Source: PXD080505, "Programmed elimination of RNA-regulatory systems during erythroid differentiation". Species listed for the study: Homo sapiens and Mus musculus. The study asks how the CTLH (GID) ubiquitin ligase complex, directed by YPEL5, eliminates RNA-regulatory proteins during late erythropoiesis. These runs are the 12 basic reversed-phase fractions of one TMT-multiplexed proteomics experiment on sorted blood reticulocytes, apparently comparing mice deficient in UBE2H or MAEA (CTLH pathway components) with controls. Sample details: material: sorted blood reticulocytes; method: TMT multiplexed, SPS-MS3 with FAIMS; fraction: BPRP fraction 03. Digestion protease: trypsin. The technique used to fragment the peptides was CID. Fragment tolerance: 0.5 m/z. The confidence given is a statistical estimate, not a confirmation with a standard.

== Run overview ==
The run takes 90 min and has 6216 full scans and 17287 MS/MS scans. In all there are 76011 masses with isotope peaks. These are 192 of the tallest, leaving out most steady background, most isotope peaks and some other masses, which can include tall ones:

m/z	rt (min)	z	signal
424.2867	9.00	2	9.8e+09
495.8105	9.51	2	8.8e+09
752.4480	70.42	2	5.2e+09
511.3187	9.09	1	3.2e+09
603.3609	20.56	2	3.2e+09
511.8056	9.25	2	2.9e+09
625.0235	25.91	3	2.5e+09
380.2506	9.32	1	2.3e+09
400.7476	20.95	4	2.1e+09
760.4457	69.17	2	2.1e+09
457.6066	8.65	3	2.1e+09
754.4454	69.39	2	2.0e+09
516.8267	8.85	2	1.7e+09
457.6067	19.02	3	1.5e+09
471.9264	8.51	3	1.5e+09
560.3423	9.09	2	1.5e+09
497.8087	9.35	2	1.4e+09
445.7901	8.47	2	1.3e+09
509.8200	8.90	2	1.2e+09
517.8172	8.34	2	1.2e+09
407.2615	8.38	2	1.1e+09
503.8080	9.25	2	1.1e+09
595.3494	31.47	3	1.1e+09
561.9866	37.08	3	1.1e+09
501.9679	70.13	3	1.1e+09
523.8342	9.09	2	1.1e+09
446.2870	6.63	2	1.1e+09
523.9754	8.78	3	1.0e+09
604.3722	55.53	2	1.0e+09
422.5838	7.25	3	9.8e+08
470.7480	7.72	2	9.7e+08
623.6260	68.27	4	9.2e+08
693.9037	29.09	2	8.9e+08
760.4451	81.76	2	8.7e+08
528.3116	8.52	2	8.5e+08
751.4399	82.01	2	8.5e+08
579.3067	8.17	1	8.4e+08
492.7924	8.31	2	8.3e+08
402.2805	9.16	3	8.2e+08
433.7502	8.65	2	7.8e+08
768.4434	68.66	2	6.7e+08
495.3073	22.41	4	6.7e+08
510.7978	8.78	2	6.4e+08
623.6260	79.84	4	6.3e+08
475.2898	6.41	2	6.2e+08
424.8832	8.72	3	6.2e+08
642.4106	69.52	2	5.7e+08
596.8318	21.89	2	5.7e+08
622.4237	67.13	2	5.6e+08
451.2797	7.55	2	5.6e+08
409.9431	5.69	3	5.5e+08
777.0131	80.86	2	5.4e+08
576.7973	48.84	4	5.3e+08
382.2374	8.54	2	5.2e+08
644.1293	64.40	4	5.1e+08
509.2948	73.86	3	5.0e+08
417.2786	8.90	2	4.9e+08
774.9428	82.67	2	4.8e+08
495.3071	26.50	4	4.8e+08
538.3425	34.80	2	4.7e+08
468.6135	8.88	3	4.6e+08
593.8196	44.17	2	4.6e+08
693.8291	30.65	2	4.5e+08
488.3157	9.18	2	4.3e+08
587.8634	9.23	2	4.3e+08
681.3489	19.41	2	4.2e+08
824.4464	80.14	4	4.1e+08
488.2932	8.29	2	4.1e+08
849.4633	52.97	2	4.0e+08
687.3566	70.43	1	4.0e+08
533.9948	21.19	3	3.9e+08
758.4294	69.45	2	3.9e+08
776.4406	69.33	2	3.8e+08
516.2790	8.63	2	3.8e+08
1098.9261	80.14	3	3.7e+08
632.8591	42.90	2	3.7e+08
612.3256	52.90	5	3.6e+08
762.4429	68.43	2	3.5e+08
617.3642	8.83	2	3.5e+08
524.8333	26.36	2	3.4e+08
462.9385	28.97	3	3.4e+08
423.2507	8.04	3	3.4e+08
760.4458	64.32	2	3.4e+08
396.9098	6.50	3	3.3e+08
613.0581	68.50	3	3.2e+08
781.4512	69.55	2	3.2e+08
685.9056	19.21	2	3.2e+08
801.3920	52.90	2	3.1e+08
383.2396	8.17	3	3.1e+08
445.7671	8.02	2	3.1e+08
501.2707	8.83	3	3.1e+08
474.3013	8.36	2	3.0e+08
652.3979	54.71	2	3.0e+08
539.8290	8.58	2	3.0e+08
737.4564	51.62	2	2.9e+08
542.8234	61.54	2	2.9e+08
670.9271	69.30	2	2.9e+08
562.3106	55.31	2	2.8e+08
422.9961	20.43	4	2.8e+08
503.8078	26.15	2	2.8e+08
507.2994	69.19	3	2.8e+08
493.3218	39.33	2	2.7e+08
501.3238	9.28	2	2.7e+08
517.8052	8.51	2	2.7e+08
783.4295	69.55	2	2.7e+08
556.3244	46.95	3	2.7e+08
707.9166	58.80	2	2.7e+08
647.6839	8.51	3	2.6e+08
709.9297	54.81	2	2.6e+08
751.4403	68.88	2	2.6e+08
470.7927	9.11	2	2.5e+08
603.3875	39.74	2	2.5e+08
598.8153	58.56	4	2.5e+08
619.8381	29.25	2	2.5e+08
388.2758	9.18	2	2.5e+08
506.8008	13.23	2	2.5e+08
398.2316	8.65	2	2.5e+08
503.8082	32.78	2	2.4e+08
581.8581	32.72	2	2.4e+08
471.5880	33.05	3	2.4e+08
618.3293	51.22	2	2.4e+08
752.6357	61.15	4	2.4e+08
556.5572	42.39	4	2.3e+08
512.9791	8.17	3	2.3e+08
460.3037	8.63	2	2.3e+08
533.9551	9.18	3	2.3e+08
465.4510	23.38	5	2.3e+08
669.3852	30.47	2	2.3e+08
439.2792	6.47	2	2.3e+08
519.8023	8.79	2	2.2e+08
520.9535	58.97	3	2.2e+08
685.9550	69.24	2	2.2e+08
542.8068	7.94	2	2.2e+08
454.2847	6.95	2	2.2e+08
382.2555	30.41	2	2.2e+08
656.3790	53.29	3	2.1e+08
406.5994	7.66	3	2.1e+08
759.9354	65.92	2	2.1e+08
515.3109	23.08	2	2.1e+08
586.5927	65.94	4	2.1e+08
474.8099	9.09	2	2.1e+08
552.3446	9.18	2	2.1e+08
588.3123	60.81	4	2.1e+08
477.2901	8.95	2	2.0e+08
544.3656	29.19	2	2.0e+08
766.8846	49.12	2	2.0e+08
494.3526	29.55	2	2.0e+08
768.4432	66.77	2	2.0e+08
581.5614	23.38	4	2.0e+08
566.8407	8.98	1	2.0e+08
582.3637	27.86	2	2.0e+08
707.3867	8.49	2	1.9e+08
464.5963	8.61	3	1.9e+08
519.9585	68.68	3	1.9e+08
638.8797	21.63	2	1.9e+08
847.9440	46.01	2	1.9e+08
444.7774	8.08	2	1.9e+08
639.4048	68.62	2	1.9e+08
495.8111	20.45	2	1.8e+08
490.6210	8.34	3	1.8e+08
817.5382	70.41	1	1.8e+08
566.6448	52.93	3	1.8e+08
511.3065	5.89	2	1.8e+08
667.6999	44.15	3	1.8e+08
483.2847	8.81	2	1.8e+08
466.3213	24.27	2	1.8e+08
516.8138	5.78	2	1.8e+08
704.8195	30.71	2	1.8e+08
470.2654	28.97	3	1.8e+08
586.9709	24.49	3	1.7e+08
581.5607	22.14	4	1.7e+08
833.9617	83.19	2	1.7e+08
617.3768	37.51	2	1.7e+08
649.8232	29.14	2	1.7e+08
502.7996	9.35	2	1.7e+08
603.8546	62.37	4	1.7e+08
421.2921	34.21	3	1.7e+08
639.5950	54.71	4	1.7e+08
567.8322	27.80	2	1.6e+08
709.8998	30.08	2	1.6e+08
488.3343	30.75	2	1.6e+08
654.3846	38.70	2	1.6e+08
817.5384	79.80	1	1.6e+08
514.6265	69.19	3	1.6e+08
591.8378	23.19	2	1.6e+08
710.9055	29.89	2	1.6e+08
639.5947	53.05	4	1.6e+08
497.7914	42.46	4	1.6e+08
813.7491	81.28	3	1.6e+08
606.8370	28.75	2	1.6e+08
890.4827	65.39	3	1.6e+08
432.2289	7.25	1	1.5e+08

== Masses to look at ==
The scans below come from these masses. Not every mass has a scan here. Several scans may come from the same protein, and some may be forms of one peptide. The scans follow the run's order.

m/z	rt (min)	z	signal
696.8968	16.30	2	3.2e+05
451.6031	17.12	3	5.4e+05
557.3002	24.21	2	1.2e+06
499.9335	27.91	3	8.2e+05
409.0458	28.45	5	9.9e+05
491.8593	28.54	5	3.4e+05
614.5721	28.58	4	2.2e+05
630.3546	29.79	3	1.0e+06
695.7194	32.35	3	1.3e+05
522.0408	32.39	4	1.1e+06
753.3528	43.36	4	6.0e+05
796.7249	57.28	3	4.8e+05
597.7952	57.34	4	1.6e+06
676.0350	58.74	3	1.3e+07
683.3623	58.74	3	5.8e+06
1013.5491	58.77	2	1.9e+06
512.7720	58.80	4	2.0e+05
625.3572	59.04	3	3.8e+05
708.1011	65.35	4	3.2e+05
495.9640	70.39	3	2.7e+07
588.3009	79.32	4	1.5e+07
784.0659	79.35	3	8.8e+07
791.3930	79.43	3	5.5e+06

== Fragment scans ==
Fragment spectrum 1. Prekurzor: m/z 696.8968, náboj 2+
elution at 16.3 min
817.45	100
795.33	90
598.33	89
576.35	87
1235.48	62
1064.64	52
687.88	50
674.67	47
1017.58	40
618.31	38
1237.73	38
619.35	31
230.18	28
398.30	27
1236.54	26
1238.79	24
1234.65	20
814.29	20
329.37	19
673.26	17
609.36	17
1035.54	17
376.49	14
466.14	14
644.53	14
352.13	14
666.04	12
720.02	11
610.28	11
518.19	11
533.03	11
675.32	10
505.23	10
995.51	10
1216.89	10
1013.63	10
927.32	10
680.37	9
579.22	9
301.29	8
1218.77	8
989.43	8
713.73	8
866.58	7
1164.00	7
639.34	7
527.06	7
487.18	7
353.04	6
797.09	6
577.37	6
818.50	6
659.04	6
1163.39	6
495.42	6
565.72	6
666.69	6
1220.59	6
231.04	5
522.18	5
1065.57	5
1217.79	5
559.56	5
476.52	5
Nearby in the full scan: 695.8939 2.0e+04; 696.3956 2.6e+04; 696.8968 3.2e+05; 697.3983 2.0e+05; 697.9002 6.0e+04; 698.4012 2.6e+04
Proposed peptides: {"[TMT6plex]-VHLTDAEK[TMT6plex] + a sodium ion in place of a proton (+21.982 Da) (site open)": "90%"}
Source protein: Hemoglobin subunit beta-1 (Hbb-b1, P02088) (or a close relative)
Peak annotations:
a1: 301.29
b1: 329.37
y1: 376.49
b5^2: 398.30
b2: 466.14
y7^2: 533.03
b3: 579.22
y3: 598.33
b4: 680.37
prec-H2O^2: 687.88
b5: 795.33
y5: 814.29
b6: 866.58
y6: 927.32
b7: 1017.58
y7: 1064.64
y7 isotope: 1065.57

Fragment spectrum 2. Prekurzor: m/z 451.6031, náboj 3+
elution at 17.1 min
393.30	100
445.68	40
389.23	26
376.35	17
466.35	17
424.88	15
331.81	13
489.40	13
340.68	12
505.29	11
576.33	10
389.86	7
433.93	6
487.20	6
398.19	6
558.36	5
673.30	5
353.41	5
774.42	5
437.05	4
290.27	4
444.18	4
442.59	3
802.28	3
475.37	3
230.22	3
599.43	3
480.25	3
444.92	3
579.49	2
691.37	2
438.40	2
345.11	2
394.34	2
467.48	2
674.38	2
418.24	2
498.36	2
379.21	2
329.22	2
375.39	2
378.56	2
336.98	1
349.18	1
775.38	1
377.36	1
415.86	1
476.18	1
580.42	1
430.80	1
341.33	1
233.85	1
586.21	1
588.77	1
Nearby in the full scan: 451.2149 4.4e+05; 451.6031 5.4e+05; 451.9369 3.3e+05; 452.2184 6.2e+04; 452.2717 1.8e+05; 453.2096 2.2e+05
Relative to scan 1, this peptide measures about 39.99 Da lighter. Recurring here: that scan's b2, b3 and y1. Shifted by that mass: that scan's y5 to 774.42.
Proposed peptides: {"[TMT6plex]-VHLT[Dehydrated]DAEK[TMT6plex]": "60%", "[TMT6plex]-VHLTD[Dehydrated]AEK[TMT6plex]": "30%"}
These differ only in where the modification sits.
Source protein: Hemoglobin subunit beta-1 (Hbb-b1, P02088) (or a close relative)
Peak annotations under the best match:
b3^2: 290.27
b4^2: 331.81
y1: 376.35
y1 isotope: 377.36
b5^2: 389.23
b6^2: 424.88
a2: 438.40
y6^2: 444.18
prec-H2O^3: 445.68
b2: 466.35
b2 isotope: 467.48
b7^2: 489.40
y2: 505.29
y3-H2O: 558.36
y3: 576.33
b3: 579.49
b3 isotope: 580.42
y4: 691.37
y5: 774.42
y5 isotope: 775.38

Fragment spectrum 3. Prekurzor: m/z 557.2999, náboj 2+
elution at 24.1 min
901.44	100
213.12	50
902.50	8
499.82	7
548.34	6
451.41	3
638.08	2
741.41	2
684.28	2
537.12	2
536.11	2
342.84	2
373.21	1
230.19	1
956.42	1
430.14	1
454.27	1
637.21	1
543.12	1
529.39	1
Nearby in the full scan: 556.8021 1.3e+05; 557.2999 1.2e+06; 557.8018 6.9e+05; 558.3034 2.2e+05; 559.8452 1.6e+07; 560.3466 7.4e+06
Proposed peptides: {"[TMT6plex]-IAAAGAGC[Carbamidomethyl]PP": "90%"}
Source protein: Monoglyceride lipase (Mgll, O35678)
Peak annotations:
y2: 213.12
y3: 373.21
y4: 430.14
prec-H2O^2: 548.34
b6: 684.28
b7: 741.41
b8: 901.44
b8 isotope: 902.50

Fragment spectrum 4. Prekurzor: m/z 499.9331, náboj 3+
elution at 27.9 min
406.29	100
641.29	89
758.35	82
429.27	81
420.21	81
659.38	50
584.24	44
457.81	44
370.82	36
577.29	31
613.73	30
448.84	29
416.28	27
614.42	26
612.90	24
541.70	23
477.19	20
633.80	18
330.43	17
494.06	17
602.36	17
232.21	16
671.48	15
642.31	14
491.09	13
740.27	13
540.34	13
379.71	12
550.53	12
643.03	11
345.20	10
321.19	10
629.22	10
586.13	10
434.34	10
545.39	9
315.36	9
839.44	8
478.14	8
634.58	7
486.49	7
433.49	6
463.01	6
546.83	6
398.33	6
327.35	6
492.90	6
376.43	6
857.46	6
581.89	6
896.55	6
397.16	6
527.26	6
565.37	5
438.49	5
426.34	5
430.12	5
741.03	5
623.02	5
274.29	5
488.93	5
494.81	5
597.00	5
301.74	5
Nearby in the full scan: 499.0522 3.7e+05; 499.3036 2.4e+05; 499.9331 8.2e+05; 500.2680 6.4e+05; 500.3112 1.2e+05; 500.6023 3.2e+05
Proposed peptides: no peptide assigned

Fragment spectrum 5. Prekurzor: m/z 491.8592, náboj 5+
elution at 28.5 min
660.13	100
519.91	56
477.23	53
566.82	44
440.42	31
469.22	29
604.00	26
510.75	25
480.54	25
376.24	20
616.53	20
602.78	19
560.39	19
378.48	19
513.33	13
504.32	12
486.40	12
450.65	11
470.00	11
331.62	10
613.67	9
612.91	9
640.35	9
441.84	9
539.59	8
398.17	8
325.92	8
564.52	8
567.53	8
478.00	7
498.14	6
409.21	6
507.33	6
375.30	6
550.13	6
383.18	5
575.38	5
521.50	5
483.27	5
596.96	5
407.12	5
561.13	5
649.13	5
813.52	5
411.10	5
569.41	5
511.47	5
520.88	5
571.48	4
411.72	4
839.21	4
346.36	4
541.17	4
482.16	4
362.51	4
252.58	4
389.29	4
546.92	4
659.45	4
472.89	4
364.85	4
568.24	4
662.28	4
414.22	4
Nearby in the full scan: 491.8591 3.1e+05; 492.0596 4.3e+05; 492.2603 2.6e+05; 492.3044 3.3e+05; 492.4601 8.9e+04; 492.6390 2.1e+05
Proposed peptides: {"[TMT6plex]-ALVHDGDTVSVHRPGFYAER": "99%"}
Source protein: Phosphatidylinositol 4-phosphate 5-kinase type-1 alpha (Pip5k1a, P70182)
Peak annotations:
b4^2: 325.92
y3: 375.30
b2: 414.22
y11^3: 440.42
b7^2: 469.22
b3: 513.33
b8^2: 519.91
y15^3: 564.52
y9^2: 566.82
y16^3: 602.78
b10-H2O^2: 604.00
b10^2: 612.91
y10^2: 616.53
b16^3: 640.35
y11^2: 660.13

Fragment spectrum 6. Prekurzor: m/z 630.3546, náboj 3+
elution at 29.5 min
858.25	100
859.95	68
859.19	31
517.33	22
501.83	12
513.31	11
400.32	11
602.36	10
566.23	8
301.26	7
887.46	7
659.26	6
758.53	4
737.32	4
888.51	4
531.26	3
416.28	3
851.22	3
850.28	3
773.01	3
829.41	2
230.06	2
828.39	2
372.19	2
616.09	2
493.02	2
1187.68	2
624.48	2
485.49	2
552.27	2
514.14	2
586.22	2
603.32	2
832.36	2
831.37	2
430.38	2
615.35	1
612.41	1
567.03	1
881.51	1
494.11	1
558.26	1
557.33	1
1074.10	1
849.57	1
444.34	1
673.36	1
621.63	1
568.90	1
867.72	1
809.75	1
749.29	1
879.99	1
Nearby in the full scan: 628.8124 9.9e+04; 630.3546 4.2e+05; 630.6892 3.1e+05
Proposed peptides: {"[TMT6plex]-K[TMT6plex]VNSDEVGGEALGR": "99%"}
Source protein: Hemoglobin subunit beta-1 (Hbb-b1, P02088) (or a close relative)
Peak annotations:
y4: 416.28
y10^2 or b5^2: 501.83
b6^2: 566.23
y6: 602.36
y6 isotope: 603.32
y7: 659.26
b10^2: 737.32
y8: 758.53
b11^2: 773.01
b12^2: 829.41
b13^2: 858.25

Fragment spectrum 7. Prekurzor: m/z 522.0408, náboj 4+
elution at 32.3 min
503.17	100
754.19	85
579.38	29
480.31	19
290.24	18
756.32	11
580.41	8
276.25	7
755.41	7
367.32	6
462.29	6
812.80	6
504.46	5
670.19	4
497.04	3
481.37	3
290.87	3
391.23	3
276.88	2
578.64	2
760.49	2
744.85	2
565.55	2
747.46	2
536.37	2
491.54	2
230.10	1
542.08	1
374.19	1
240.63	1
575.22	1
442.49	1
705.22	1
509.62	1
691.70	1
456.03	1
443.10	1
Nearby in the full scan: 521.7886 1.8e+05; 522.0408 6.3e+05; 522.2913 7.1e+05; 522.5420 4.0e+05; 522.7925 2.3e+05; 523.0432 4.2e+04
Proposed peptides: {"[TMT6plex]-HIVPAQVHVN[Deamidated]GGALASER": "95%", "[TMT6plex]-HIVPAQ[Deamidated]VHVNGGALASER": "5%"}
These differ only in where the modification sits.
Source protein: Tensin-1 (Tns1, E9Q0S6)
Peak annotations under the best match:
b3^2: 290.24
b1: 367.32
y3: 391.23
b2: 480.31
b2 isotope: 481.37
y15^3: 503.17
b3: 579.38
b3 isotope: 580.41
y15^2: 754.19
b13^2: 756.32

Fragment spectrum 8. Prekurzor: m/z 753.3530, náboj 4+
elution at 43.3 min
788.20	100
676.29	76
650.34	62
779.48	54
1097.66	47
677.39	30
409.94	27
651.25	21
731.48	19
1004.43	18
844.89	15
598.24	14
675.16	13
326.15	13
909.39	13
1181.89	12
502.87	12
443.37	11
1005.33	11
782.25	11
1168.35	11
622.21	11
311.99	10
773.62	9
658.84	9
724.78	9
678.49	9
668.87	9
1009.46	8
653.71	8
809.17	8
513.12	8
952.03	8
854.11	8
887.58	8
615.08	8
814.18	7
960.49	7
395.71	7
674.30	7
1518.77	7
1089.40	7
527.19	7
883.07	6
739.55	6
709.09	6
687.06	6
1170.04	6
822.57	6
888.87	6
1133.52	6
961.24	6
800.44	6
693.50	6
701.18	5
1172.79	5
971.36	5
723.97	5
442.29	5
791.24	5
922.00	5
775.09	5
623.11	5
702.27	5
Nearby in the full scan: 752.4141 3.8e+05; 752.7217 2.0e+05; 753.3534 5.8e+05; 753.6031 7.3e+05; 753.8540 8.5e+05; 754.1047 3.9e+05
Proposed peptides: {"[TMT6plex]-EGPHPAWSQQVTSAHC[Carbamidomethyl]GC[Carbamidomethyl]DPSGLFR": "99%"}
Source protein: Tensin-1 (Tns1, E9Q0S6)
Peak annotations:
b4^2: 326.15
b6^2: 409.94
b7^2: 502.87
b3: 513.12
y16^3: 598.24
a4: 622.21
b4: 650.34
b4 isotope: 651.25
y11^2: 653.71
b10^2: 674.30
y6: 676.29
y6 isotope: 677.39
b19^3: 779.48
y7: 791.24
b6-H2O: 800.44
b14-NH3^2 or b14-H2O^2: 844.89
b15^2: 922.00
y17^2: 960.49
b7: 1004.43
b7 isotope: 1005.33
y10: 1168.35

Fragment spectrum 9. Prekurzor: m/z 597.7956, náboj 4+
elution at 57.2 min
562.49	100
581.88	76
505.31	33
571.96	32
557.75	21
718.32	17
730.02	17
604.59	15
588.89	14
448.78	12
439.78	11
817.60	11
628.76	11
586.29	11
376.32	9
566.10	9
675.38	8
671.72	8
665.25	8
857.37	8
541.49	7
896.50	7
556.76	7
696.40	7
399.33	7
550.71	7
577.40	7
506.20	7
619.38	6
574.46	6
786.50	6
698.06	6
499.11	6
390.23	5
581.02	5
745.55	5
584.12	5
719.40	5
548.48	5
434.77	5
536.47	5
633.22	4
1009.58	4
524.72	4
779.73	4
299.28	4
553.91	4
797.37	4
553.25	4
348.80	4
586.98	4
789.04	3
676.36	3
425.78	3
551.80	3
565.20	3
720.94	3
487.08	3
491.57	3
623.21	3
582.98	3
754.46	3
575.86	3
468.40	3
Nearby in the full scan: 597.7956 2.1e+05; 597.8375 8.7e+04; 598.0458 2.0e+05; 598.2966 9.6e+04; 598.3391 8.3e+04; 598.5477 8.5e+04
Proposed peptides: {"[TMT6plex]-EFPDVLEC[Carbamidomethyl]TM[Oxidation]SHAVEK[TMT6plex], carrying a sodium ion in place of a proton (+21.982 Da) at an undetermined site": "90%"}
Source protein: Glutamate--cysteine ligase regulatory subunit (Gclm, O09172)
Peak annotations:
y1: 376.32
y2: 505.31
y12^3: 557.75
y8^2: 574.46
y3-H2O or b3-NH3: 586.29
y3: 604.59
y4: 675.38
y4 isotope: 676.36
b4: 718.32
b4 isotope: 719.40
y10^2: 730.02
y11^2: 786.50
b5: 817.60

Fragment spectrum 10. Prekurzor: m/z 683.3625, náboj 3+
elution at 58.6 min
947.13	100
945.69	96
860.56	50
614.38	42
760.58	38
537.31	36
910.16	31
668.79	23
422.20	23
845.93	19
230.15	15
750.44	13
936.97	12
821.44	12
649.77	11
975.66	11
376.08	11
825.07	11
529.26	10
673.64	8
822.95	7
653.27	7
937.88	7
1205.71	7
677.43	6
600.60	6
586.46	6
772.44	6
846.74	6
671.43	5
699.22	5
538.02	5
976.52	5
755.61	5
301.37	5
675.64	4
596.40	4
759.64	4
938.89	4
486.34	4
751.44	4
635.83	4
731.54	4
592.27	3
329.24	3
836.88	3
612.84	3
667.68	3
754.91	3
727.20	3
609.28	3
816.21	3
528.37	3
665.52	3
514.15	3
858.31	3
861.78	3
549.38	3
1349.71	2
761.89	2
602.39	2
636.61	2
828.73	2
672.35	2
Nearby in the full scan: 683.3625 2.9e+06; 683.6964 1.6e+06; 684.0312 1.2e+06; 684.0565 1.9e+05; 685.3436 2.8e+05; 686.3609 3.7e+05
Proposed peptides: {"[TMT6plex]-VAEGIFETEAPGGYK[TMT6plex] with a sodium ion in place of a proton (+21.982 Da) (unlocalised)": "90%"}
Source protein: Glyoxalase domain-containing protein 4 (Glod4, Q9CPV4)
Peak annotations:
b1: 329.24
y1 or y5^2: 376.08
b3: 529.26
y8^2: 537.31
b4: 586.46
y3: 596.40
b9^2: 614.38
b10^2: 649.77
y4: 653.27
y5: 750.44
y5 isotope: 751.44
y12^2: 760.58
y6: 821.44
y13^2: 825.07
b14^2: 836.88
y14^2: 860.56
b7: 975.66
b7 isotope: 976.52
y10: 1349.71

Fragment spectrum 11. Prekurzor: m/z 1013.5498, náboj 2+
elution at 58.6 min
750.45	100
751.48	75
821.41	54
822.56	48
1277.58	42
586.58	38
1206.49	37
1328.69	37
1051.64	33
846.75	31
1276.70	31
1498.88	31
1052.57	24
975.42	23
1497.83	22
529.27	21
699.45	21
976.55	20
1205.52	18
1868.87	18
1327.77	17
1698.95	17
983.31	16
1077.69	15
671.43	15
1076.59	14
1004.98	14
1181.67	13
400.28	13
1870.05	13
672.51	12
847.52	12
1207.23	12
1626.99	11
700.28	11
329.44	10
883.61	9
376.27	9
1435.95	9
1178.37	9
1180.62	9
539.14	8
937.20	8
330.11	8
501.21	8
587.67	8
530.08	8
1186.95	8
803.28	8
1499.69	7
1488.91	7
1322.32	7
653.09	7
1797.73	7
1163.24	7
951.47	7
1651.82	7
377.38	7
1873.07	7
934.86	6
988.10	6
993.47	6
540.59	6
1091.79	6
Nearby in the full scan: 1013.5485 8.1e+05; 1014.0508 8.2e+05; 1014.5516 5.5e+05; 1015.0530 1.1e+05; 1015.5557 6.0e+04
Compared with scan 10, this peptide measures about 21.98 Da lighter. Recurring here: that scan's b1, b3, b4, b7, y5 and y6. Moved by the same mass: scan 10's y10 to 1327.77.
Proposed peptides: {"[TMT6plex]-VAEGIFETEAPGGYK[TMT6plex]": "99%"}
Source protein: Glyoxalase domain-containing protein 4 (Glod4, Q9CPV4)
Peak annotations:
b1: 329.44
y1: 376.27
b2: 400.28
a3: 501.21
b3: 529.27
b3 isotope: 530.08
y2: 539.14
b4: 586.58
b4 isotope: 587.67
a5: 671.43
b5: 699.45
b5 isotope: 700.28
y5: 750.45
y6: 821.41
b6: 846.75
b7: 975.42
y8: 1051.64
y8 isotope: 1052.57
b8: 1076.59
y9: 1180.62
b9: 1205.52
b10: 1276.70
y10: 1327.77
y12: 1497.83
y13: 1626.99

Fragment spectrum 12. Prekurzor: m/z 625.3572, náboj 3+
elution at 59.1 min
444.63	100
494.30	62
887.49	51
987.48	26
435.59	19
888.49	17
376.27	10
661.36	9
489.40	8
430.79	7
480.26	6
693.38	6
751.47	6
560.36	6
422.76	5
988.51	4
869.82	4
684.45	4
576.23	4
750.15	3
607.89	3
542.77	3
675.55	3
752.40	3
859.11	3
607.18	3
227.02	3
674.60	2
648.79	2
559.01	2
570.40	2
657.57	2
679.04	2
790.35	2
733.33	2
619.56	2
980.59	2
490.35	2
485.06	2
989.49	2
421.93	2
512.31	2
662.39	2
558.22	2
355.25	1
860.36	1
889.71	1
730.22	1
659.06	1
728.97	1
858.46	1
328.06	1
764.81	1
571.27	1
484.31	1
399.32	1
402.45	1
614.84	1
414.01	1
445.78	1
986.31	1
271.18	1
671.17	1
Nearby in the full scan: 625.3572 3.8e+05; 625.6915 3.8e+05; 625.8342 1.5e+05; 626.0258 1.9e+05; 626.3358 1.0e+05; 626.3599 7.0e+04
Proposed peptides: {"[TMT6plex]-WSFTHVPETAIK[TMT6plex]": "99%"}
Source protein: C2 domain-containing protein 2 (C2cd2, E9Q3C1)
Peak annotations:
y1: 376.27
y6^2 or b5^2: 444.63
y2: 489.40
y2 isotope: 490.35
b6^2 or y7^2: 494.30
b7^2: 542.77
y3: 560.36
b9-H2O^2: 648.79
y4: 661.36
y4 isotope: 662.39
b10-H2O^2: 684.45
b10^2: 693.38
b11^2: 750.15
b4: 751.47
b4 isotope: 752.40
y6: 887.49
b6: 987.48
b6 isotope: 988.51

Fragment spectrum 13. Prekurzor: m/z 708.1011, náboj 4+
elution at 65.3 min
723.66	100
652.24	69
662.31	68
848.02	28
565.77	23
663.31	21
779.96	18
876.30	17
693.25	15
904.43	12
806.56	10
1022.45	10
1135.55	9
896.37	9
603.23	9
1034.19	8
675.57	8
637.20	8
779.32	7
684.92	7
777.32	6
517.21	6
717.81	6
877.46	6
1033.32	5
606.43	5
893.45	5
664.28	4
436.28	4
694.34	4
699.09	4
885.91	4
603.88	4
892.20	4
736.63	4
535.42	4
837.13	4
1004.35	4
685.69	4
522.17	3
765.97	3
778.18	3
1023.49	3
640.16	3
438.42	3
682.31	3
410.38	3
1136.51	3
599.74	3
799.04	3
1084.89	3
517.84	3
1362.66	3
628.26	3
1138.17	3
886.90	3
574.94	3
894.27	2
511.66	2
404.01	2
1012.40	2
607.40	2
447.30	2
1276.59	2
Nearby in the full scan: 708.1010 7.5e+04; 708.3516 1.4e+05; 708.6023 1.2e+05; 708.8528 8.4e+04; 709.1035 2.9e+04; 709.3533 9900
Proposed peptides: {"[TMT6plex]-GTFASLSELHC[Carbamidomethyl]DRLHVDPENFR": "99%"}
Source protein: a variant or close relative of Hemoglobin subunit beta-1 (Hbb-b1, P02088)
Peak annotations:
y3: 436.28
b3-H2O: 517.21
b3: 535.42
y13^3: 565.77
y14^3: 603.23
b10^2: 637.20
b15^3: 652.24
y5: 662.31
y5 isotope: 663.31
y16^3: 675.57
b5: 693.25
b5 isotope: 694.34
b17^3: 723.66
y6: 777.32
y6 isotope: 778.18
y12^2: 779.32
b6: 806.56
y13^2: 848.02
y7: 876.30
y7 isotope: 877.46
b7: 893.45
b7 isotope: 894.27
y14^2: 904.43
y16^2: 1012.40
b8: 1022.45
b8 isotope: 1023.49
b9: 1135.55
b9 isotope: 1136.51

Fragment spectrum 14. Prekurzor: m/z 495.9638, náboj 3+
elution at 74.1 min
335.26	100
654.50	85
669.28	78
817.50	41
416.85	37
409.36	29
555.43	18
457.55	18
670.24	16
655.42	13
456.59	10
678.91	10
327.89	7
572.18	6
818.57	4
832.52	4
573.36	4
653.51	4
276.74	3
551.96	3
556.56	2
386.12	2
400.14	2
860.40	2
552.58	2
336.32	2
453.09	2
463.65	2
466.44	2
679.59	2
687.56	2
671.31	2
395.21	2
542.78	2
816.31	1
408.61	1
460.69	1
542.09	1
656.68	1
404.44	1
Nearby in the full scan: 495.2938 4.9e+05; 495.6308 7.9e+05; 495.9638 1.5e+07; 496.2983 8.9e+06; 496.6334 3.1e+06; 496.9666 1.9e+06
Proposed peptides: {"[TMT6plex]-LLVVYPWT[Dehydrated]QR": "80%"}
Source protein: Hemoglobin subunit beta-1 (Hbb-b1, P02088) (or a close relative), if the peptide is right
Peak annotations:
y5^2: 335.26
y3: 386.12
b5^2: 409.36
y6^2: 416.85
y7-H2O^2 or b6^2: 457.55
b3: 555.43
b3 isotope: 556.56
b4: 654.50
b4 isotope: 655.42
y5: 669.28
y5 isotope: 670.24
b5: 817.50
b5 isotope: 818.57
y6: 832.52

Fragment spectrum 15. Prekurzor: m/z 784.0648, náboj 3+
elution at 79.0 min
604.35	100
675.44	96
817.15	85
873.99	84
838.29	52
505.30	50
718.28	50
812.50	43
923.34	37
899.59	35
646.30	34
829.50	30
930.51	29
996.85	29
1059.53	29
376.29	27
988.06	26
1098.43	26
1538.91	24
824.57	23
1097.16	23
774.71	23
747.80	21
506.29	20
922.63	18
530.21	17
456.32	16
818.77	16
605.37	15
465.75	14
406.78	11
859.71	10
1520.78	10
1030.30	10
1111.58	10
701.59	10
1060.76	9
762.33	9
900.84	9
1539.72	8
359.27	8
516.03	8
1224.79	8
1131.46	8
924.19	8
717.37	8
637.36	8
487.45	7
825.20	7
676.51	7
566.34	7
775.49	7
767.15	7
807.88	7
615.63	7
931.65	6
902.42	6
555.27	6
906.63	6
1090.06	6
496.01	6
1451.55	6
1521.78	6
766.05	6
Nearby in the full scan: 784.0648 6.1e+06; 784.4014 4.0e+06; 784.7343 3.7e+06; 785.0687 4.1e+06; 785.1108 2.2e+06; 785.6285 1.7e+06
Relative to scan 9, the neutral mass is about 37.98 Da lighter. Shared peaks include scan 9's b4, y1, y2, y3 and y4.
Proposed peptides: {"[TMT6plex]-EFPDVLEC[Carbamidomethyl]TMSHAVEK[TMT6plex]": "99%"}
Source protein: Glutamate--cysteine ligase regulatory subunit (Gclm, O09172)
Peak annotations:
b1 or y1-NH3: 359.27
y1: 376.29
y5^2: 406.78
b6^2: 465.75
y2-H2O: 487.45
y2: 505.30
y7^2: 516.03
y8^2: 566.34
y3: 604.35
y3 isotope: 605.37
y14^3: 615.63
y9-H2O^2: 637.36
y9^2: 646.30
y4: 675.44
y4 isotope: 676.51
b10-H2O^2: 717.37
b4: 718.28
y12-H2O^2: 807.88
y5: 812.50
y12^2: 817.15
b12-H2O^2: 829.50
b12^2: 838.29
b13^2: 873.99
y6: 899.59
b14^2 or y14^2: 923.34
b6: 930.51
b6 isotope: 931.65
y15^2: 996.85
b7: 1059.53
y8: 1131.46
b10: 1451.55
b11-H2O: 1520.78
b11-H2O isotope: 1521.78

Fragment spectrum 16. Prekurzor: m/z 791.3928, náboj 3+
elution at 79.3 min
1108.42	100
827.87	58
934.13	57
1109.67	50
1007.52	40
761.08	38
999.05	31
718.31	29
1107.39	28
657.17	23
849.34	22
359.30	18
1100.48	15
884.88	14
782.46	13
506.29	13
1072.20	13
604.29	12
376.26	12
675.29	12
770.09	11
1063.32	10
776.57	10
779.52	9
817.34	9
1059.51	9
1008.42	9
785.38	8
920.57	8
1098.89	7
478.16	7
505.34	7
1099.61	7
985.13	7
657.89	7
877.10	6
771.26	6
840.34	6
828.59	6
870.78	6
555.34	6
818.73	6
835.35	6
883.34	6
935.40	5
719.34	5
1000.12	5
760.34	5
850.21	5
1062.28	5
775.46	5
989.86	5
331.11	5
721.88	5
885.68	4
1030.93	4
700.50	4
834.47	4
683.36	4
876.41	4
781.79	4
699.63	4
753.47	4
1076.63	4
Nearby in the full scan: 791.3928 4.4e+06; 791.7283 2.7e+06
Compared with scan 9, the neutral mass is about 16.00 Da lighter. The peaks in common include scan 9's b4, b5, y1, y2, y3 and y4. Moved by the same mass, divided by the ion's charge: scan 9's y10^2 to 721.88.
Proposed peptides: {"[TMT6plex]-EFPDVLEC[Carbamidomethyl]TMSHAVEK[TMT6plex] plus a sodium ion in place of a proton (+21.982 Da), site not determined": "90%"}
Source protein: Glutamate--cysteine ligase regulatory subunit (Gclm, O09172)
Peak annotations:
a1: 331.11
b1 or y1-NH3: 359.30
y1: 376.26
a2: 478.16
y2: 505.34
b2: 506.29
y3: 604.29
y4: 675.29
b4: 718.31
b4 isotope: 719.34
y10^2: 721.88
b5: 817.34
y12^2: 827.87
b12^2: 849.34
b13^2: 884.88
y14^2: 934.13
b15^2: 999.05
y15^2: 1007.52

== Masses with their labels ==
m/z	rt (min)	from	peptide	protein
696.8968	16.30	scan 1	[TMT6plex]-VHLTDAEK[TMT6plex] plus a sodium ion in place of a proton (+21.982 Da), site not determined	Hbb-b1 (or a close relative)
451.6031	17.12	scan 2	[TMT6plex]-VHLT[Dehydrated]DAEK[TMT6plex] (site uncertain)	Hbb-b1 (or a close relative)
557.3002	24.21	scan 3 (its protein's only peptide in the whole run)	[TMT6plex]-IAAAGAGC[Carbamidomethyl]PP	Mgll (rests on one peptide)
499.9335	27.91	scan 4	unassigned	-
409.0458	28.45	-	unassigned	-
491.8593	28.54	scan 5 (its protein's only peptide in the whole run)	[TMT6plex]-ALVHDGDTVSVHRPGFYAER	Pip5k1a (rests on one peptide)
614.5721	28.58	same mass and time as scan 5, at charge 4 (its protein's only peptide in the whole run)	[TMT6plex]-ALVHDGDTVSVHRPGFYAER	Pip5k1a (rests on one peptide)
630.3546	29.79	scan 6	[TMT6plex]-K[TMT6plex]VNSDEVGGEALGR	Hbb-b1 (or a close relative)
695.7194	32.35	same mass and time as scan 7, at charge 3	[TMT6plex]-HIVPAQVHVN[Deamidated]GGALASER (site uncertain)	Tns1
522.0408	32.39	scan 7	[TMT6plex]-HIVPAQVHVN[Deamidated]GGALASER (site uncertain)	Tns1
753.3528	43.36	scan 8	[TMT6plex]-EGPHPAWSQQVTSAHC[Carbamidomethyl]GC[Carbamidomethyl]DPSGLFR	Tns1
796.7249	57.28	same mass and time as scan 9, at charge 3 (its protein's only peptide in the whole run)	[TMT6plex]-EFPDVLEC[Carbamidomethyl]TM[Oxidation]SHAVEK[TMT6plex], carrying a sodium ion in place of a proton (+21.982 Da) at an undetermined site	Gclm (rests on one peptide)
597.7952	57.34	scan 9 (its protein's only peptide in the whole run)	[TMT6plex]-EFPDVLEC[Carbamidomethyl]TM[Oxidation]SHAVEK[TMT6plex] and a sodium ion in place of a proton (+21.982 Da), position not fixed by the fragments	Gclm (rests on one peptide)
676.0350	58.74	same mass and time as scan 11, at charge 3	[TMT6plex]-VAEGIFETEAPGGYK[TMT6plex]	Glod4
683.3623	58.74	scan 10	[TMT6plex]-VAEGIFETEAPGGYK[TMT6plex], carrying a sodium ion in place of a proton (+21.982 Da) at an undetermined site	Glod4
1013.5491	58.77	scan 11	[TMT6plex]-VAEGIFETEAPGGYK[TMT6plex]	Glod4
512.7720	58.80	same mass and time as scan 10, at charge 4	[TMT6plex]-VAEGIFETEAPGGYK[TMT6plex] plus a sodium ion in place of a proton (+21.982 Da), site not determined	Glod4
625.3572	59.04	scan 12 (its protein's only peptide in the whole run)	[TMT6plex]-WSFTHVPETAIK[TMT6plex]	C2cd2 (rests on one peptide)
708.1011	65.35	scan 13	[TMT6plex]-GTFASLSELHC[Carbamidomethyl]DRLHVDPENFR	a variant or close relative of Hbb-b1
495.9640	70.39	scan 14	[TMT6plex]-LLVVYPWT[Dehydrated]QR (uncertain)	Hbb-b1 (or a close relative), if the peptide is right
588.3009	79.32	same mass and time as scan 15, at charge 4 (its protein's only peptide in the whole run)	[TMT6plex]-EFPDVLEC[Carbamidomethyl]TMSHAVEK[TMT6plex]	Gclm (rests on one peptide)
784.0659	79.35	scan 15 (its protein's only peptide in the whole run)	[TMT6plex]-EFPDVLEC[Carbamidomethyl]TMSHAVEK[TMT6plex]	Gclm (rests on one peptide)
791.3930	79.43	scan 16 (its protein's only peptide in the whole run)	[TMT6plex]-EFPDVLEC[Carbamidomethyl]TMSHAVEK[TMT6plex] plus a sodium ion in place of a proton (+21.982 Da), site not determined	Gclm (rests on one peptide)

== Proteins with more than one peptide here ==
- Scans 1, 2, 6 and 13: 3 peptides of Hemoglobin subunit beta-1 (Hbb-b1, P02088) or of its close relatives. Scan 14 may belong here too.
- Scans 7 and 8: 2 peptides of Tensin-1 (Tns1, E9Q0S6). These scans cover residues 650-667 and 765-789 of its 1888 residues.